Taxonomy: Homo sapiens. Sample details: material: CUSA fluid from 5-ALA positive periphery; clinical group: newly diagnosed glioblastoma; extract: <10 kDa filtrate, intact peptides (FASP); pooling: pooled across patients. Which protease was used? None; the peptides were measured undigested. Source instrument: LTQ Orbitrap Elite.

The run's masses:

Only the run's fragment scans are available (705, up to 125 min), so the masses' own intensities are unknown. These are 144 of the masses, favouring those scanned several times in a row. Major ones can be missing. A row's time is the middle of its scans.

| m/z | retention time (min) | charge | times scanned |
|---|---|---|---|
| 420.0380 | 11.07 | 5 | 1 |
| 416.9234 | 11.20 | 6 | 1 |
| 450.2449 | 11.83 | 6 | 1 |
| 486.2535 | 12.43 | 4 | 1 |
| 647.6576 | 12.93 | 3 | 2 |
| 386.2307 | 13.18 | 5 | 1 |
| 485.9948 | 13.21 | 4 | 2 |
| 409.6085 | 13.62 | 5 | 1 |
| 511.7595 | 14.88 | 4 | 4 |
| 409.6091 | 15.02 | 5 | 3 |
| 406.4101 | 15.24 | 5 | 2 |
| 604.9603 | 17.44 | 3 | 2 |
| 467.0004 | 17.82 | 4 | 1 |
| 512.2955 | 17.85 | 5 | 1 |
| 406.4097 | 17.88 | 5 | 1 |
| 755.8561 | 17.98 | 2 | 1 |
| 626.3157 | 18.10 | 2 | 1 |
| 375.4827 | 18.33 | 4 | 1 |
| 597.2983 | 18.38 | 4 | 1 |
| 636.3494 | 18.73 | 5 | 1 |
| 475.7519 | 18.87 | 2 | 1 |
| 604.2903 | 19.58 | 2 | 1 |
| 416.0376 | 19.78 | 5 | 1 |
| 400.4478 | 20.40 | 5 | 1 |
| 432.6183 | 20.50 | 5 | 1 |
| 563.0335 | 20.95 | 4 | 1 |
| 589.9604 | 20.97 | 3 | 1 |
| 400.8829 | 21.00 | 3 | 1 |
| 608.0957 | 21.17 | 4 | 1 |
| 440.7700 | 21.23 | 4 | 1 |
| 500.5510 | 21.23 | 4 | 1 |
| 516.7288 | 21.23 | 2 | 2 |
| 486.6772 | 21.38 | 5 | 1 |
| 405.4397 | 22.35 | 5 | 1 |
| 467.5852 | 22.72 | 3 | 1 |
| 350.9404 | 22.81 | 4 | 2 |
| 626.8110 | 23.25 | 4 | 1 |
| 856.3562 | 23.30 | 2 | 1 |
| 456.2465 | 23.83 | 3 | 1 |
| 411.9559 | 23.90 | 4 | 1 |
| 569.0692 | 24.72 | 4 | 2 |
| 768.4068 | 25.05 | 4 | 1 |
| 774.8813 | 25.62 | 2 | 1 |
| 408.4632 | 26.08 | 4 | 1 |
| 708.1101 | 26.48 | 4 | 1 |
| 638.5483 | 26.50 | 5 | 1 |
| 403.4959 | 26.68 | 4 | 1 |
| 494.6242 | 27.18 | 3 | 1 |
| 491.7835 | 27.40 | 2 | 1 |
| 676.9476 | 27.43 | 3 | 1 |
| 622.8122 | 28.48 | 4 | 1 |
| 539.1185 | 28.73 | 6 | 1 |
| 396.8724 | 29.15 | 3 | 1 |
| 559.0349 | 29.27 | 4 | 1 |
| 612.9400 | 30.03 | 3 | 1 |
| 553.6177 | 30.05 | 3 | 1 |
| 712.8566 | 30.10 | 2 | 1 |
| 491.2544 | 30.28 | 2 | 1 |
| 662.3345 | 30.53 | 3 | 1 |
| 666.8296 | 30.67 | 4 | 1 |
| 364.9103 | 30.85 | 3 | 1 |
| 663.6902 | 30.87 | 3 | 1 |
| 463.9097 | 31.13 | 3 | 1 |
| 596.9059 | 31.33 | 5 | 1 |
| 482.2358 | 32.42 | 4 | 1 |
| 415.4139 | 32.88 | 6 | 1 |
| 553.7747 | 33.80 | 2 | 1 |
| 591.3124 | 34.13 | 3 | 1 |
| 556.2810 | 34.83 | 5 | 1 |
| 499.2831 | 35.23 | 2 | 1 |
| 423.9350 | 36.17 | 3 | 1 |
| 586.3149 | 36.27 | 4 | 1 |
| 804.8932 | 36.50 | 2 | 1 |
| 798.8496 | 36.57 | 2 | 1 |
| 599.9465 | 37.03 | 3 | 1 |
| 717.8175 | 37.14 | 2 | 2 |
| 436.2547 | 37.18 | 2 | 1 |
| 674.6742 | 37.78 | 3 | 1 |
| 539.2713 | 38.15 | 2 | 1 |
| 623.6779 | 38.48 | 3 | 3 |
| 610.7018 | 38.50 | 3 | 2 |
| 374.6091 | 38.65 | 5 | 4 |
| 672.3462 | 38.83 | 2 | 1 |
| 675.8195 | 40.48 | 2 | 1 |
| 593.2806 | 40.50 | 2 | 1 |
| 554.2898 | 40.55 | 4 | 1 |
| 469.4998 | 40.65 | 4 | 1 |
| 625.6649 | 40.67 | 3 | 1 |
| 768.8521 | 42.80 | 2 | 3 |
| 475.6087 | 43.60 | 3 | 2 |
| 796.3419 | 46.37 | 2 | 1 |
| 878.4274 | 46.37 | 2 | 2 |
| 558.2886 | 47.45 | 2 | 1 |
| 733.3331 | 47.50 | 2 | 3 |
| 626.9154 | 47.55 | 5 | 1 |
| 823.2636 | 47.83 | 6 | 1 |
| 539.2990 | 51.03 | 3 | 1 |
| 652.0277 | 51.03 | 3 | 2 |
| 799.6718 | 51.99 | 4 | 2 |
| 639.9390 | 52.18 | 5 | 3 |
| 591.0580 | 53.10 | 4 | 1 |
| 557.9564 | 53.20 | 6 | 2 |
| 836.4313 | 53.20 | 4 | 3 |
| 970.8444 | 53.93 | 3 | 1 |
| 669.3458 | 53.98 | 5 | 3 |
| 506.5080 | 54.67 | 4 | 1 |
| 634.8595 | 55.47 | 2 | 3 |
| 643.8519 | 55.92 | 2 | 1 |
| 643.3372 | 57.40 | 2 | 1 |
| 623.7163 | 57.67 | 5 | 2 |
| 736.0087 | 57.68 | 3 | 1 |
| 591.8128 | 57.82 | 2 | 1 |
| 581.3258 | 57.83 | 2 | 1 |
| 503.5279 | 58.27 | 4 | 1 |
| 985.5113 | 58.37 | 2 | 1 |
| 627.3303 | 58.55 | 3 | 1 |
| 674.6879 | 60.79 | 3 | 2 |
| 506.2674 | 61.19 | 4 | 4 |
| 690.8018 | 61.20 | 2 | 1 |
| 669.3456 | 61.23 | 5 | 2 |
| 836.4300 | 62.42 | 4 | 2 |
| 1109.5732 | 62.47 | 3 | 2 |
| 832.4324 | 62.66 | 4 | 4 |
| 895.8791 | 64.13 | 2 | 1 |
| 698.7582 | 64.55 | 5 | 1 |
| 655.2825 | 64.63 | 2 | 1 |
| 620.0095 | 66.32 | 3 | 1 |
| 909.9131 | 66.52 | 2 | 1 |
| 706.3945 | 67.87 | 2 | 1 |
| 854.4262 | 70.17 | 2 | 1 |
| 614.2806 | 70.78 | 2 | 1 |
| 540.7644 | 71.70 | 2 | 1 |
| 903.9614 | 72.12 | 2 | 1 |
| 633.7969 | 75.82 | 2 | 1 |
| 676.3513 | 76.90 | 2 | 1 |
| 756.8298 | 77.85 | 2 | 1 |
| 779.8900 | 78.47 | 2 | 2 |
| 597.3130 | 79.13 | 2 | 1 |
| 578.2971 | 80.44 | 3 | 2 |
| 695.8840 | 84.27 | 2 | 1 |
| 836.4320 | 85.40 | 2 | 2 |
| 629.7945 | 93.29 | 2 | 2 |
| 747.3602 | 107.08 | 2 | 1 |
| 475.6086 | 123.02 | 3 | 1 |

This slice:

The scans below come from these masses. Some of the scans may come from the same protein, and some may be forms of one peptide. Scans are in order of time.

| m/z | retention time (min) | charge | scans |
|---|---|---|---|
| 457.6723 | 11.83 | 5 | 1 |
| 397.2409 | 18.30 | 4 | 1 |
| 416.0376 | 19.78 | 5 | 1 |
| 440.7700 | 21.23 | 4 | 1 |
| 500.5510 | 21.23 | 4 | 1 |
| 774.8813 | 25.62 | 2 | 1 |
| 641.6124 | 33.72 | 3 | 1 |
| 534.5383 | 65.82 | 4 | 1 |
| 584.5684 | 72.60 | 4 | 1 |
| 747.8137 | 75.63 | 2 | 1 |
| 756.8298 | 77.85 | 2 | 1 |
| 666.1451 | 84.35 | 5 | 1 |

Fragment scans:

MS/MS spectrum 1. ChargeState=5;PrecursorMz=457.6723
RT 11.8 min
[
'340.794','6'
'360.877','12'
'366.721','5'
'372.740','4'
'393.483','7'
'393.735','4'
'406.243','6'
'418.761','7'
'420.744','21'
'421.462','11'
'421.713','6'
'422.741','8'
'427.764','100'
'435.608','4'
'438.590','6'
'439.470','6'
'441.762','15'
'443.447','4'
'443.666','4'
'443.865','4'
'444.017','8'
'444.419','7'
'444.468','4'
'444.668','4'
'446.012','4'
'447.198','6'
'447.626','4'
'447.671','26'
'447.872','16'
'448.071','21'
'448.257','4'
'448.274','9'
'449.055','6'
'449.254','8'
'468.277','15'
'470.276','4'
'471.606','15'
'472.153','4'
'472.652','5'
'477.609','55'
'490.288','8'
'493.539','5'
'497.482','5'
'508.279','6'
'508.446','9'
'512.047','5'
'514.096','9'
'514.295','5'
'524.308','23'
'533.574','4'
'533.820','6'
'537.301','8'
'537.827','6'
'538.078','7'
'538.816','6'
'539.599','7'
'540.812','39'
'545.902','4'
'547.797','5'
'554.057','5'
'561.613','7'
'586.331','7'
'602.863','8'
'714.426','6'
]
Possible identities:
  SARLSAKPAPPKPEPRPKKASA (high, 90%)
Fragment assignments: 360.88 (y10+++); 406.24 (b8++); 418.76 (y8-H2O++); 427.76 (y8++); 441.76 (b9++); 468.28 (y13+++); 477.61 (b14+++); 490.29 (b10++); 524.31 (y15+++); 538.82 (b11++); 540.81 (y10++); 586.33 (b6); 602.86 (b12++); 714.43 (b7)

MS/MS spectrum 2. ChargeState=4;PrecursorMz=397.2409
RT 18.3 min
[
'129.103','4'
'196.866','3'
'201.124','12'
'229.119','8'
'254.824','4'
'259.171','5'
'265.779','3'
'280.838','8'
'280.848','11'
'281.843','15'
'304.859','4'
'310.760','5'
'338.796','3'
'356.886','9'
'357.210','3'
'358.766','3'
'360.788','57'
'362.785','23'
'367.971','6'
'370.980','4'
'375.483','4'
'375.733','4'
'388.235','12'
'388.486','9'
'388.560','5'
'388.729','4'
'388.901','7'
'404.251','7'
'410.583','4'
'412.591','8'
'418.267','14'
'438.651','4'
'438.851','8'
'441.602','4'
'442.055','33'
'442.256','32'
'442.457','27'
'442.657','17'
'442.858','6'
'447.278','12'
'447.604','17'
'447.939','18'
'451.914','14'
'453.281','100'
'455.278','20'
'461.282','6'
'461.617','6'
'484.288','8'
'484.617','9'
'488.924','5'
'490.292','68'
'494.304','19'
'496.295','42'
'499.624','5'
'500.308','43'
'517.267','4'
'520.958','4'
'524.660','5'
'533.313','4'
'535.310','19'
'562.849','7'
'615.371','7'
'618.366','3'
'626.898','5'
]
Possible identities:
  VEKNNSRIKLGLKS (low, 45%)
  VEKNNSRIKLGIKS (low, 45%)
The I/L forms fit the peaks equally well.
Fragment assignments for the first candidate: 201.12 (a2); 229.12 (b2); 259.17 (y5++); 357.21 (b3); 404.25 (y4); 410.58 (y11+++); 453.28 (y12+++); 494.30 (b13+++); 496.30 (y13+++); 500.31 (y5-NH3); 535.31 (b9++); 615.37 (y11++)

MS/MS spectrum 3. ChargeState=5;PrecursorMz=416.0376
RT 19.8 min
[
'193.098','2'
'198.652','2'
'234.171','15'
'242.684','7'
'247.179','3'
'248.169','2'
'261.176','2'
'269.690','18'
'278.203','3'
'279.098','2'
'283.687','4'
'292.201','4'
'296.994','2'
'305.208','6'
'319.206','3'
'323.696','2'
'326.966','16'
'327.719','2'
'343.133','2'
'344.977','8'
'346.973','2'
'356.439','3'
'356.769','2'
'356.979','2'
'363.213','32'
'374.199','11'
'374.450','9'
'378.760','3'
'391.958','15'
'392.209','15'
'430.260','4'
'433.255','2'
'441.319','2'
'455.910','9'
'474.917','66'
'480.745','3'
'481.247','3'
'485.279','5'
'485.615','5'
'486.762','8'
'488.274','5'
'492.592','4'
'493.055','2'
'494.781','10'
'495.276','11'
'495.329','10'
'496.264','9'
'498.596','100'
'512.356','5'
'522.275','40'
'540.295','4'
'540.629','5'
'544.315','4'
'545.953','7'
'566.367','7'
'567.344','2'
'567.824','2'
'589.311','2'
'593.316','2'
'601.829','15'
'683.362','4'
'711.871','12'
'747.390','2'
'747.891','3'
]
Possible identities:
  KKALAAAGYDVEKNNSRIK (very high, 99%)
Fragment assignments: 248.17 (b5-NH3++); 279.10 (int YD); 283.69 (b6-NH3++); 292.20 (b6++); 319.21 (b7-NH3++); 327.72 (b7++); 363.21 (y9+++); 430.26 (y7++); 441.32 (b4); 455.91 (y11+++); 474.92 (y12+++); 486.76 (b10-NH3++); 494.78 (y8++); 495.28 (b10++); 495.33 (b5-NH3); 498.60 (y13+++); 512.36 (b5); 522.28 (y14+++); 544.32 (y9++); 545.95 (y15+++); 566.37 (b6-NH3); 593.32 (y10-NH3++); 601.83 (y10++); 683.36 (y11++); 711.87 (y12++); 747.39 (y13++); 747.89 (y13++ isotope)

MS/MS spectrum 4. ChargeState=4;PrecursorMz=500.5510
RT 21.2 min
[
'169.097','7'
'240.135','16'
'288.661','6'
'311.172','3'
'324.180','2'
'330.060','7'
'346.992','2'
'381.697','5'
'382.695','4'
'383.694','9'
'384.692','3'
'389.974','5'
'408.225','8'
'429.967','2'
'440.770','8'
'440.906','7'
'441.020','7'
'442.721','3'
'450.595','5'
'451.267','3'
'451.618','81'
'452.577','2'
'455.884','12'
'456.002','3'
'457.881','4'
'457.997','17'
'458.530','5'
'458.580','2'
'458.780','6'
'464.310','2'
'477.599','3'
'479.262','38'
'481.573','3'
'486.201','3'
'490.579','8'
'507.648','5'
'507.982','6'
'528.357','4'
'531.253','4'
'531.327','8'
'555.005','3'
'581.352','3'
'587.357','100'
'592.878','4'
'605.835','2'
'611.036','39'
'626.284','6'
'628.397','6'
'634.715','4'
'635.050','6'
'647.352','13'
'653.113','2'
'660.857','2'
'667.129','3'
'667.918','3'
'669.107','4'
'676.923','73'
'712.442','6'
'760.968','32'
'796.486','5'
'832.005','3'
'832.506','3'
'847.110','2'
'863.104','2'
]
Possible identities:
  PAAPAAPAPAEKTPVKKKAR (very high, 99%)
Fragment assignments: 169.10 (b2); 240.14 (b3); 311.17 (int AAPA); 408.23 (b5); 440.77 (y17++++); 441.02 (y17++++ isotope); 451.27 (a6); 451.62 (y12+++); 458.53 (y18++++); 458.78 (y18++++ isotope); 464.31 (y8++); 479.26 (b6); 507.65 (y14+++); 507.98 (y14+++ isotope); 528.36 (y9++); 531.33 (y15+++); 555.01 (y16+++); 587.36 (y17+++); 592.88 (y10++); 611.04 (y18+++); 628.40 (y11++); 634.72 (y19+++); 635.05 (y19+++ isotope); 647.35 (b8); 667.92 (y12-H2O++); 676.92 (y12++); 712.44 (y13++); 760.97 (y14++); 796.49 (y15++); 832.01 (y16++); 832.51 (y16++ isotope)

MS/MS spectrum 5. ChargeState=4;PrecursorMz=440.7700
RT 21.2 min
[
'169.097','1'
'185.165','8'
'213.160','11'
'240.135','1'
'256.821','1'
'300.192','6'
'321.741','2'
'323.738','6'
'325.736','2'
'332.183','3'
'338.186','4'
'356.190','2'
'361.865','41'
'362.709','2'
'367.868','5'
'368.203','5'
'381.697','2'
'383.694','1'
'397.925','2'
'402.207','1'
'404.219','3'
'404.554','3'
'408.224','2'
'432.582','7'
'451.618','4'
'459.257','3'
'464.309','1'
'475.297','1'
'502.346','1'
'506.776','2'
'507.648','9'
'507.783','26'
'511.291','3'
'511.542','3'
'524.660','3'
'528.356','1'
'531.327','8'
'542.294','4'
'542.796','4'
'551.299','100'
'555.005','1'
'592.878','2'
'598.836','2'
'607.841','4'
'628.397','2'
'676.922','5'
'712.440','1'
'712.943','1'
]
Relative to scan 4, this peptide measures about 239.12 Da lighter. The peaks in common include that scan's y10++, y11++, y12++, y12+++, y13++, y14+++, y15+++ and y16+++.
Possible identities:
  PAAPAPAEKTPVKKKAR (high, 90%)
Fragment assignments: 169.10 (b2); 240.14 (b3); 408.22 (b5); 451.62 (y12+++); 464.31 (y8++); 475.30 (y13+++); 502.35 (y4); 507.65 (y14+++); 528.36 (y9++); 531.33 (y15+++); 555.01 (y16+++); 592.88 (y10++); 628.40 (y11++); 676.92 (y12++); 712.44 (y13++); 712.94 (y13++ isotope)

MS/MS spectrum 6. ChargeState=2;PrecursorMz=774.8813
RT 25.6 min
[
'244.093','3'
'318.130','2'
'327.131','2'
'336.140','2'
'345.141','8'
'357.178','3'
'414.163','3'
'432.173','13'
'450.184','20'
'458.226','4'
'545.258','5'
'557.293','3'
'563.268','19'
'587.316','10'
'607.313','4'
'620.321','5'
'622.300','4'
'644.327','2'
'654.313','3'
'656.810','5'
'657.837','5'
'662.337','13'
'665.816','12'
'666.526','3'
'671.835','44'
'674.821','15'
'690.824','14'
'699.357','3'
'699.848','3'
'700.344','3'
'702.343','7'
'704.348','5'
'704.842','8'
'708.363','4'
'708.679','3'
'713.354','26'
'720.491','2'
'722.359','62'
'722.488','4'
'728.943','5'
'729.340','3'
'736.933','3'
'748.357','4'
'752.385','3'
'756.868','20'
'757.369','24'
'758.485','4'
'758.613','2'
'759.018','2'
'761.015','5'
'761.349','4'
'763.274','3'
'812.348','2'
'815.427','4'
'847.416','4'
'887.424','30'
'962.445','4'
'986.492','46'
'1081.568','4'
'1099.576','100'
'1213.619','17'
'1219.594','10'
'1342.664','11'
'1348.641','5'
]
Possible identities:
  TVETRDGQVINETS (very high, 99%)
Fragment assignments: 244.09 (int NE); 318.13 (y3-H2O); 327.13 (int NET-H2O); 336.14 (y3); 345.14 (int NET); 357.18 (int INE); 432.17 (y4-H2O); 450.18 (y4); 458.23 (int INET); 545.26 (y5-H2O); 563.27 (y5); 587.32 (b5); 607.31 (b11++); 644.33 (y6-H2O); 662.34 (y6); 665.82 (y12-H2O++); 671.84 (b12++); 674.82 (y12++); 702.34 (b6); 713.35 (b13-H2O++); 722.36 (b13++); 847.42 (y8); 887.42 (b8); 962.45 (y9); 986.49 (b9); 1081.57 (b10-H2O); 1099.58 (b10); 1213.62 (b11); 1219.59 (y11); 1342.66 (b12); 1348.64 (y12)

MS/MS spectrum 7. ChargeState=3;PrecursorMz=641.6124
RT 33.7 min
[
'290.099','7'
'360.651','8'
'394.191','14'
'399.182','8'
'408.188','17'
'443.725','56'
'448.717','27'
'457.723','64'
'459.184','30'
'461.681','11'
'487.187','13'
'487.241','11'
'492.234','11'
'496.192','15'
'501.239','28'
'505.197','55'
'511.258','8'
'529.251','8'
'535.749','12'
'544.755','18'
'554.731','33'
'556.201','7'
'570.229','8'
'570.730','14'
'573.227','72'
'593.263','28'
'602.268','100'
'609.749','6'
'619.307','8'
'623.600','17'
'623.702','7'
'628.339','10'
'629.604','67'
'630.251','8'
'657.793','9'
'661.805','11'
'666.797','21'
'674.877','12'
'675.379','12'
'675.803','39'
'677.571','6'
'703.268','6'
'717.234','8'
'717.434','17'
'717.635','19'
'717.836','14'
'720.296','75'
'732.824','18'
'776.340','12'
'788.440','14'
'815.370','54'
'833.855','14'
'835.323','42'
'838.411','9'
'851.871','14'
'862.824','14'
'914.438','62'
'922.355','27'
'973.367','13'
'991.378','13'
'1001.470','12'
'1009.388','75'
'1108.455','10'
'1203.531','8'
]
Possible identities:
  GYTEHQVVSSDFNSDTH (very high, 99%)
Fragment assignments: 290.10 (int SSD); 360.65 (y6++); 399.18 (b7-H2O++); 408.19 (b7++); 448.72 (b8-H2O++); 457.72 (b8++); 459.18 (y4); 461.68 (y8++); 492.23 (b9-H2O++); 496.19 (y9-H2O++); 501.24 (b9++); 505.20 (y9++); 535.75 (b10-H2O++); 544.76 (b10++); 554.73 (y10++); 556.20 (y5-NH3); 570.23 (b5-H2O); 573.23 (y5); 593.26 (b11-H2O++); 602.27 (b11++); 666.80 (b12-H2O++); 675.80 (b12++); 703.27 (y6-NH3); 720.30 (y6); 732.82 (b13++); 776.34 (b14++); 815.37 (b7); 833.86 (b15++); 835.32 (y7); 851.87 (y15++); 914.44 (b8); 922.36 (y8); 991.38 (y9-H2O); 1001.47 (b9); 1009.39 (y9); 1108.46 (y10); 1203.53 (b11)

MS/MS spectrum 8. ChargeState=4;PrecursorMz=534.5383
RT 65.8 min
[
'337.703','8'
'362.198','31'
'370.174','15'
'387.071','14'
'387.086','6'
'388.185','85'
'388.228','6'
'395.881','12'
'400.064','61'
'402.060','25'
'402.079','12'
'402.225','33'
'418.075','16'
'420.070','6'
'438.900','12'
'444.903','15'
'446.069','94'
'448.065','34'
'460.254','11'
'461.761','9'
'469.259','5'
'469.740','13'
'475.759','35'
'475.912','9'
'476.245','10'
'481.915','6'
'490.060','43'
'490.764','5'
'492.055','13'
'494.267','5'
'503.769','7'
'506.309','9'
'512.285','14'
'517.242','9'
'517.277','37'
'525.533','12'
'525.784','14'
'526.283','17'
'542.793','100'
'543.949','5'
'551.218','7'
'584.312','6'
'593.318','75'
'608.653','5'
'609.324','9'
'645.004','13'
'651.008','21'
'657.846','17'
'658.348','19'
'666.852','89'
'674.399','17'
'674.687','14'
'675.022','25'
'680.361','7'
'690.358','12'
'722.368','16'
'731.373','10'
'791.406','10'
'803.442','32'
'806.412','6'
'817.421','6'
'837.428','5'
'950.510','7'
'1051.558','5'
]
Possible identities:
  LAAHLPAEFTPAVHASLDKF (very high, 99%)
Fragment assignments: 337.70 (b7++); 362.20 (y10+++); 395.88 (y11+++); 402.23 (b8++); 444.90 (y12+++); 475.76 (b9++); 494.27 (y9++); 506.31 (b5); 517.28 (b10-H2O++); 526.28 (b10++); 542.79 (y10++); 543.95 (y15+++); 584.31 (y11-H2O++); 593.32 (y11++); 609.32 (y5); 651.01 (y18+++); 657.85 (y12-H2O++); 658.35 (y12-H2O++ isotope); 666.85 (y12++); 674.40 (b7); 674.69 (y19+++); 675.02 (y19+++ isotope); 680.36 (y6); 722.37 (y13-H2O++); 731.37 (y13++); 803.44 (b8); 806.41 (y15-H2O++); 817.42 (y7); 950.51 (b9); 1051.56 (b10)

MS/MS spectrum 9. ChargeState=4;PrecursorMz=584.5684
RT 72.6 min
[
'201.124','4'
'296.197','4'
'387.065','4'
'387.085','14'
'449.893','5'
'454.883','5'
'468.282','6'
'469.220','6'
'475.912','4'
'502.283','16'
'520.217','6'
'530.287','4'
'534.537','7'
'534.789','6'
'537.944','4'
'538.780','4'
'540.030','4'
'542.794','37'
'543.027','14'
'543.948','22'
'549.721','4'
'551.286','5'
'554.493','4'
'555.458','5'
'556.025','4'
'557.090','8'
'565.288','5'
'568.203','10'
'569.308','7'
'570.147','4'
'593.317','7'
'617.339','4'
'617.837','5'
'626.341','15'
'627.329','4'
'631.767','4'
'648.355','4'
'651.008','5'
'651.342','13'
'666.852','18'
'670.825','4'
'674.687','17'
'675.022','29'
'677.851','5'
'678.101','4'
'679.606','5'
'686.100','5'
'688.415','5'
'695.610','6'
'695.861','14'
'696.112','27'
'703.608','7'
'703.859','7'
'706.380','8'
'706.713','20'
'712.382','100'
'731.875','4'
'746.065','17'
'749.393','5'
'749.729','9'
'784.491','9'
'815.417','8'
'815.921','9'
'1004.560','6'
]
Against scan 8, this peptide measures about 200.12 Da heavier. Shared peaks include that scan's y10++, y11++, y12++, y15+++, y18+++ and y19+++. Shifted by that mass, divided by the ion's charge: scan 8's b8++ to 502.28 (b10++ here), b10++ to 626.34 (b12++ here).
Possible identities:
  VTLAAHLPAEFTPAVHASLDKF (high, 90%)
Fragment assignments: 201.12 (b2); 296.20 (b3-H2O); 502.28 (b10++); 534.54 (y20++++); 534.79 (y20++++ isotope); 542.79 (y10++); 543.95 (y15+++); 593.32 (y11++); 617.34 (b12-H2O++); 617.84 (b12-H2O++ isotope); 626.34 (b12++); 627.33 (y17+++); 651.01 (y18+++); 666.85 (y12++); 674.69 (y19+++); 675.02 (y19+++ isotope); 688.42 (b7-H2O); 712.38 (y20+++); 746.07 (y21+++); 815.42 (y15++); 815.92 (y15++ isotope)

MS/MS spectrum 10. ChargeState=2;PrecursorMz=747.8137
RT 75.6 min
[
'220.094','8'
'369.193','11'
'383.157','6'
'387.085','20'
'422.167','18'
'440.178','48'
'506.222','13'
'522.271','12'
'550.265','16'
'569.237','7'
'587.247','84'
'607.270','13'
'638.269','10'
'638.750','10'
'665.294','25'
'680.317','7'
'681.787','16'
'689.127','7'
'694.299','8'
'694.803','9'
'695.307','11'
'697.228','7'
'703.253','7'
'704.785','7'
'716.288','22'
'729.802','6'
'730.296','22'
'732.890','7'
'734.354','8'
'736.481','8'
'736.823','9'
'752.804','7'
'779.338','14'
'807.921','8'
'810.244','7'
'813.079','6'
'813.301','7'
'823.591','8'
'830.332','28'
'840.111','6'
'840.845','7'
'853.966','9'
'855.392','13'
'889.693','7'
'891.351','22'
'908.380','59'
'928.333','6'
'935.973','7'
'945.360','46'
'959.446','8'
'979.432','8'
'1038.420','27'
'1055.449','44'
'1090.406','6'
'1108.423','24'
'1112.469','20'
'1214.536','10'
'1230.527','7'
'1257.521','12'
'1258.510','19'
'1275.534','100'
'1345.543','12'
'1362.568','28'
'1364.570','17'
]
Possible identities:
  ISWYDNEFGYSN (very high, 99%)
Fragment assignments: 220.09 (y2); 369.19 (b3-H2O); 383.16 (y3); 422.17 (y4-H2O); 440.18 (y4); 522.27 (a4); 550.27 (b4); 569.24 (y5-H2O); 587.25 (y5); 665.29 (b5); 716.29 (y6); 779.34 (b6); 813.30 (y7-NH3); 830.33 (y7); 891.35 (b7-NH3); 908.38 (b7); 928.33 (y8-NH3); 945.36 (y8); 1038.42 (b8-NH3); 1055.45 (b8); 1090.41 (y9-H2O); 1108.42 (y9); 1112.47 (b9); 1257.52 (b10-H2O); 1258.51 (b10-NH3); 1275.53 (b10); 1345.54 (b11-NH3); 1362.57 (b11)

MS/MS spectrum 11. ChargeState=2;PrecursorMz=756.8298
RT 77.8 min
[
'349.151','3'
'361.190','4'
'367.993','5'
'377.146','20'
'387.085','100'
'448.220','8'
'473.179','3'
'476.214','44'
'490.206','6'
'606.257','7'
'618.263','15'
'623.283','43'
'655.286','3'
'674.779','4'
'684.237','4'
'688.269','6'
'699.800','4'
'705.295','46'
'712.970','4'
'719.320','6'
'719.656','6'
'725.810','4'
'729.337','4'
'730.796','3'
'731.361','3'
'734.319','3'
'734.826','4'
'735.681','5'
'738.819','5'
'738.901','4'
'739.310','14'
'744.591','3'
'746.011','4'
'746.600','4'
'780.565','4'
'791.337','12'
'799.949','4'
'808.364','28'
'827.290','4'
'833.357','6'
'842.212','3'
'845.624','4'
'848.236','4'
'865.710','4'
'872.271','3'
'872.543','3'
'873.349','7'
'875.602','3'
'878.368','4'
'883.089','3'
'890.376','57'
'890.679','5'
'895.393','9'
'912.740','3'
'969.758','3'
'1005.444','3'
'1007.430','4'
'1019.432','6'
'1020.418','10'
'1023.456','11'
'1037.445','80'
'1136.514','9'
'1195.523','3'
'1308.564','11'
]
Possible identities:
  DNFVFGQSGAGNNW (very high, 99%)
Fragment assignments: 349.15 (a3); 361.19 (int NFV); 377.15 (b3); 448.22 (a4); 473.18 (y4-NH3); 476.21 (b4); 490.21 (y4); 606.26 (b5-NH3); 618.26 (y6); 623.28 (b5); 688.27 (y7-NH3); 705.30 (y7); 791.34 (b7-NH3); 808.36 (b7); 833.36 (y8); 873.35 (y9-NH3); 878.37 (b8-NH3); 890.38 (y9); 895.39 (b8); 1005.44 (b10-H2O); 1019.43 (y10-H2O); 1020.42 (y10-NH3); 1023.46 (b10); 1037.45 (y10); 1136.51 (y11); 1308.56 (b13)

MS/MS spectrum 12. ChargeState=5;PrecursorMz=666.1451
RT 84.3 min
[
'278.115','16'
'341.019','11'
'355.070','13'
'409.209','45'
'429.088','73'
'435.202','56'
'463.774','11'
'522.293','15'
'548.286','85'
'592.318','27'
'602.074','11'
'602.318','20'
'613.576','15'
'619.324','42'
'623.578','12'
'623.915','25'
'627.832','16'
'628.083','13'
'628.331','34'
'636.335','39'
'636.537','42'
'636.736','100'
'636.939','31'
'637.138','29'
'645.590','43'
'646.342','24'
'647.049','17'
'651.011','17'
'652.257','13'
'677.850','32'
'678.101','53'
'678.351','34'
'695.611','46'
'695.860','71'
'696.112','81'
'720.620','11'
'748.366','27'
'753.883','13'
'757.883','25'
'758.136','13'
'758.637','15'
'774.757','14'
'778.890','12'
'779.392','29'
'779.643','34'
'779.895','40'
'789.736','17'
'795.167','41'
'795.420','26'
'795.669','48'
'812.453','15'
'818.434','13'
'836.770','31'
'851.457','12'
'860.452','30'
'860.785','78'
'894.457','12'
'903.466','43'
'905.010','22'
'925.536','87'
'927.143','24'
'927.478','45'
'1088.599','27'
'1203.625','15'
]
Possible identities: no reliable match

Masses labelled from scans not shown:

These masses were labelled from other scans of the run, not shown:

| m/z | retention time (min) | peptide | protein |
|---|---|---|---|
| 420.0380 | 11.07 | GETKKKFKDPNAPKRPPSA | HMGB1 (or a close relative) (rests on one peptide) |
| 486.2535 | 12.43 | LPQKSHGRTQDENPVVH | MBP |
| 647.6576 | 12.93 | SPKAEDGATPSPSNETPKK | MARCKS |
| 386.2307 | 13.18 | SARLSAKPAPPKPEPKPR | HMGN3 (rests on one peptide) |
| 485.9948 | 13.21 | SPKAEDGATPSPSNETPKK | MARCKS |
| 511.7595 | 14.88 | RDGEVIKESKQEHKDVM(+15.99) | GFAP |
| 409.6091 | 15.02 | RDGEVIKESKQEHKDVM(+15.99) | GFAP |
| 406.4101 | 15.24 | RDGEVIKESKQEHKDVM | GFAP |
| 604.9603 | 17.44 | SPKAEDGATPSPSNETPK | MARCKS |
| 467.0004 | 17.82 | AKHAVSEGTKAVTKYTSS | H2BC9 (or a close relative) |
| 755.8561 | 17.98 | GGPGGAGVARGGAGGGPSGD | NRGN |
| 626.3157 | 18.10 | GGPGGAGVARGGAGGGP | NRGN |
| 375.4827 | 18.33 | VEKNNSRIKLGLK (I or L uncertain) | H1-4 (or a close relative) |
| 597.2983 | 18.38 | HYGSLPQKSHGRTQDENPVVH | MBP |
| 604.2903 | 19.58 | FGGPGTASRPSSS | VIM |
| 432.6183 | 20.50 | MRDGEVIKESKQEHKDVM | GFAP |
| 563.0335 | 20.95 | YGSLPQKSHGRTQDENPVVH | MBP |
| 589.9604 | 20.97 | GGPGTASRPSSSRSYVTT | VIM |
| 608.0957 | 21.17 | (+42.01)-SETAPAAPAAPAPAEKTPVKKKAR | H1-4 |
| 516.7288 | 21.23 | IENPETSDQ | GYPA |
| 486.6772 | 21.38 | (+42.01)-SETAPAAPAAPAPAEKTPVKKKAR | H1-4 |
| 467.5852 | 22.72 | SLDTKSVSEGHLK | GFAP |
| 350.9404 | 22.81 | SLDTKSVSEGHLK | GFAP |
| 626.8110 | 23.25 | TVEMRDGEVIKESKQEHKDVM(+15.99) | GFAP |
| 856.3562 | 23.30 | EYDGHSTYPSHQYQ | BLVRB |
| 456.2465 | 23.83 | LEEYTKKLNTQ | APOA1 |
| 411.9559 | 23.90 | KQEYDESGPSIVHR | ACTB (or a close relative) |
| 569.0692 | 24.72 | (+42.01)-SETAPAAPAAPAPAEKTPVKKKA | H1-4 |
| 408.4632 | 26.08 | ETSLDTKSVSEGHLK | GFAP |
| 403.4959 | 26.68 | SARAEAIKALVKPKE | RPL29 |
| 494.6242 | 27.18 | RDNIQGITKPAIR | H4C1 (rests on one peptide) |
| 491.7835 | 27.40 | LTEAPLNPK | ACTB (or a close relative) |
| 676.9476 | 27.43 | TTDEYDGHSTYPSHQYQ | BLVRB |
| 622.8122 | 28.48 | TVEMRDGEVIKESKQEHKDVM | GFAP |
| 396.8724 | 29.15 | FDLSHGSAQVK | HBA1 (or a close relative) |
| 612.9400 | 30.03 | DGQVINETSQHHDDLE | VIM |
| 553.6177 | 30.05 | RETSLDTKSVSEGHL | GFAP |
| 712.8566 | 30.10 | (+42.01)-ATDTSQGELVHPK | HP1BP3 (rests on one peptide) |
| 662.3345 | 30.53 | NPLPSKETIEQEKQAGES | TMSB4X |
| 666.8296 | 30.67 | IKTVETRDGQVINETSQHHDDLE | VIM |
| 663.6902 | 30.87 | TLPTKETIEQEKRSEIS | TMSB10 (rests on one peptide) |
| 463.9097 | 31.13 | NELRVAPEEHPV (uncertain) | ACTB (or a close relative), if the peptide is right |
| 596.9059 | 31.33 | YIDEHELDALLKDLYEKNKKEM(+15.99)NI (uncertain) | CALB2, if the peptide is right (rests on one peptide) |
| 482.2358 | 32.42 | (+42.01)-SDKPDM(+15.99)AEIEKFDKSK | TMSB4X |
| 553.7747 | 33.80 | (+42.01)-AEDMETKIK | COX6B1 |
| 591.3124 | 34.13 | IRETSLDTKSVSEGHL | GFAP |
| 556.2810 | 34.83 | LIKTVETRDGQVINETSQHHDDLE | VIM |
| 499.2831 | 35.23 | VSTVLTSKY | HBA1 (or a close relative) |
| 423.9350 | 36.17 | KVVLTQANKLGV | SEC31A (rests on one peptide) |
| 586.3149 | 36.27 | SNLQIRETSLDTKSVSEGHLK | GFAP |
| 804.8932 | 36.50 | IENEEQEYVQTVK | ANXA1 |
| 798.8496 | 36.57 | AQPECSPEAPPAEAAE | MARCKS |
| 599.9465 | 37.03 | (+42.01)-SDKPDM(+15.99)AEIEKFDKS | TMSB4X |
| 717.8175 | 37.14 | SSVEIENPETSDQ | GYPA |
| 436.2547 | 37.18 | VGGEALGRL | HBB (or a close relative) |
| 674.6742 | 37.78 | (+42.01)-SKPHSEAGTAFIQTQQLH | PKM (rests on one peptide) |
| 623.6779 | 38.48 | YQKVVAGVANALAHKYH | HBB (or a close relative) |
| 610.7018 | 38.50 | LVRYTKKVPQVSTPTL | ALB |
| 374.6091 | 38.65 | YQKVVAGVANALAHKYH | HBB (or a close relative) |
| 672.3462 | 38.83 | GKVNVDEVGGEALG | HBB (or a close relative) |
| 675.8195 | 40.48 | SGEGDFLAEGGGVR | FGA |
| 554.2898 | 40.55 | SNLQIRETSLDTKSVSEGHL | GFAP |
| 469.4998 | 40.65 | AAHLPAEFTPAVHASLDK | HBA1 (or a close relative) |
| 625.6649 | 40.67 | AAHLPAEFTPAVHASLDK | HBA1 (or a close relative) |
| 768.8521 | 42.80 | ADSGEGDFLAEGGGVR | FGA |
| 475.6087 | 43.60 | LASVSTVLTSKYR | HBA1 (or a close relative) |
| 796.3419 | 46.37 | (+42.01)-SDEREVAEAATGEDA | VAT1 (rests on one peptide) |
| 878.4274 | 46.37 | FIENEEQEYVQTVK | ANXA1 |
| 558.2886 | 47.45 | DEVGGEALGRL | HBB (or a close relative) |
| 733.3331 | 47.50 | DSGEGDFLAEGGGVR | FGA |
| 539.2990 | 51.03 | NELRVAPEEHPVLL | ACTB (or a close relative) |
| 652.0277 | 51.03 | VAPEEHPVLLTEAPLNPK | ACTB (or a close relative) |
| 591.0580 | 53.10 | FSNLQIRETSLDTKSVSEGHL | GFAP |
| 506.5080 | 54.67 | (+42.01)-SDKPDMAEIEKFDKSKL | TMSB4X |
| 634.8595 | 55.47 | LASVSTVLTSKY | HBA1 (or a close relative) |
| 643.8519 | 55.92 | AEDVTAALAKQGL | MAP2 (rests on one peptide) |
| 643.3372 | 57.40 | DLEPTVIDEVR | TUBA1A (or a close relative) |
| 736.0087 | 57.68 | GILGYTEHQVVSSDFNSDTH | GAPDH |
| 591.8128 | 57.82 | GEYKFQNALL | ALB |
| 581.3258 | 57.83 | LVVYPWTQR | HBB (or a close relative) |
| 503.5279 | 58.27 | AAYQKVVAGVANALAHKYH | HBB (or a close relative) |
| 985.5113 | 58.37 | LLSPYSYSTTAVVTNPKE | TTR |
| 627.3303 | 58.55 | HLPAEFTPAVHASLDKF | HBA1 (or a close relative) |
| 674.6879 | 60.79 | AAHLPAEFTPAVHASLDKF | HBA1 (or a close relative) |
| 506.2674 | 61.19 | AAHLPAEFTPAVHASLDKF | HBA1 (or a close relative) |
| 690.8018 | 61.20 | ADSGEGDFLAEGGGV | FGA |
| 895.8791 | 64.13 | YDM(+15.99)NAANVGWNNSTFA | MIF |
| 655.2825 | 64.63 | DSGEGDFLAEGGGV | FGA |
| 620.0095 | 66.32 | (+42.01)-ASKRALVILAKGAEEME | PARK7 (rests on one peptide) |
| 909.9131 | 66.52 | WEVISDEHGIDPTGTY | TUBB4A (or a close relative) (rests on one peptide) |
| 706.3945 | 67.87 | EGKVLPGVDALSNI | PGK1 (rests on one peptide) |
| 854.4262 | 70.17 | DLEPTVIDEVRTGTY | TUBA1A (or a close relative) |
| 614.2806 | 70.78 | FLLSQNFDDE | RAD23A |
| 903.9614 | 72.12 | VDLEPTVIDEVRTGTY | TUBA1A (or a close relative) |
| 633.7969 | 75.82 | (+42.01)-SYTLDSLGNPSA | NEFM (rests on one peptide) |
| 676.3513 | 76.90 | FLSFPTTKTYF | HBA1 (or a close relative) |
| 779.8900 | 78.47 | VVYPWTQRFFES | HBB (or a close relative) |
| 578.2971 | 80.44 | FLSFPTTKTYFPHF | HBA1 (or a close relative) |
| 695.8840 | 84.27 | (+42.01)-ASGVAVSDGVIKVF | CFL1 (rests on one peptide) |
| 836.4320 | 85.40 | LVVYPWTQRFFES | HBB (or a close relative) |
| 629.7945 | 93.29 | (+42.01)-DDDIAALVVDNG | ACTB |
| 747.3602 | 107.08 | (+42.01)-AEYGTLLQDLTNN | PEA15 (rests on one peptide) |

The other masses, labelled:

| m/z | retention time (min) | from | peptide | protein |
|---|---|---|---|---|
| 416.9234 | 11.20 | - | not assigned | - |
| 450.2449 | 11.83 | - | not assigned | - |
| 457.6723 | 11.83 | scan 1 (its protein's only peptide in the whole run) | SARLSAKPAPPKPEPRPKKASA | HMGN4 (rests on one peptide) |
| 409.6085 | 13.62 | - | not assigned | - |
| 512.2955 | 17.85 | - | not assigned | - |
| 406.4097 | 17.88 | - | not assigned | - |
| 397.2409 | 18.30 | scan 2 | VEKNNSRIKLGLKS (I or L uncertain) | H1-4 (or a close relative) |
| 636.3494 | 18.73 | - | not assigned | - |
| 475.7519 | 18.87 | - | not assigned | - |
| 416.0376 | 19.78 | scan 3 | KKALAAAGYDVEKNNSRIK | H1-4 (or a close relative) |
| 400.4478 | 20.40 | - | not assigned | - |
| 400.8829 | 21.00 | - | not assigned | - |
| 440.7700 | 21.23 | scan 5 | PAAPAPAEKTPVKKKAR | H1-4 |
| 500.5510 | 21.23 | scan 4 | PAAPAAPAPAEKTPVKKKAR | H1-4 |
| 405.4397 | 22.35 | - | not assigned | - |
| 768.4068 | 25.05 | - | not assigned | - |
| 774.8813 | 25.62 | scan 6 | TVETRDGQVINETS | VIM |
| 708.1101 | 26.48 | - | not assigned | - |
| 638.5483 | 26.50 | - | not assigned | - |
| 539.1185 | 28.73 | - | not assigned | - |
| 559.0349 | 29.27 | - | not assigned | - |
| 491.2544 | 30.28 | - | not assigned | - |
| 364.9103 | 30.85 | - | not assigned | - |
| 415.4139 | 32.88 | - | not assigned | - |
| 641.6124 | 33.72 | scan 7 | GYTEHQVVSSDFNSDTH | GAPDH |
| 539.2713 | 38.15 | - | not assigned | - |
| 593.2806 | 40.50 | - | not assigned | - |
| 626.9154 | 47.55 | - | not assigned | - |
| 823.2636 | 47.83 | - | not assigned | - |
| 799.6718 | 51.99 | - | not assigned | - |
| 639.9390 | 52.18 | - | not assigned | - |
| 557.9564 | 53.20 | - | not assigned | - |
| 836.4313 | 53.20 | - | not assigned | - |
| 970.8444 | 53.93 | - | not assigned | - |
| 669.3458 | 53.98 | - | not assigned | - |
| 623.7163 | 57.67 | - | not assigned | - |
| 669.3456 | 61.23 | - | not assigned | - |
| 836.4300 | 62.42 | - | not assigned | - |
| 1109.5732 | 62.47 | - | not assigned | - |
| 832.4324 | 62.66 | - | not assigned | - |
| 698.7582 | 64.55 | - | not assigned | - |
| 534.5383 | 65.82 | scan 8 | LAAHLPAEFTPAVHASLDKF | HBA1 (or a close relative) |
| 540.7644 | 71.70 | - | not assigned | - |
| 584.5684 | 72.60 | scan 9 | VTLAAHLPAEFTPAVHASLDKF | HBA1 (or a close relative) |
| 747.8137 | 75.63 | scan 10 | ISWYDNEFGYSN | GAPDH |
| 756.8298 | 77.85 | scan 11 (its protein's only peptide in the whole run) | DNFVFGQSGAGNNW | TUBB2A (or a close relative) (rests on one peptide) |
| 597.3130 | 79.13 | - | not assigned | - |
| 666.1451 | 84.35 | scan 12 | not assigned | - |
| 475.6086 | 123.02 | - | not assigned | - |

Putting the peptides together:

- Scans 2, 3, 4 and 5: 4 peptides of Histone H1.4 (H1-4, P10412). These scans cover residues 6-25 and 63-86 of its 219 residues. 2 of the peptides could also come from a close relative.
- Scans 7 and 10: 2 peptides of Glyceraldehyde-3-phosphate dehydrogenase (GAPDH, P04406). These scans cover residues 275-291 and 311-322 of its 335 residues.
- Scans 8 and 9: 2 peptides of Hemoglobin subunit alpha (HBA1, P69905). These scans cover residues 108-129 of its 142 residues.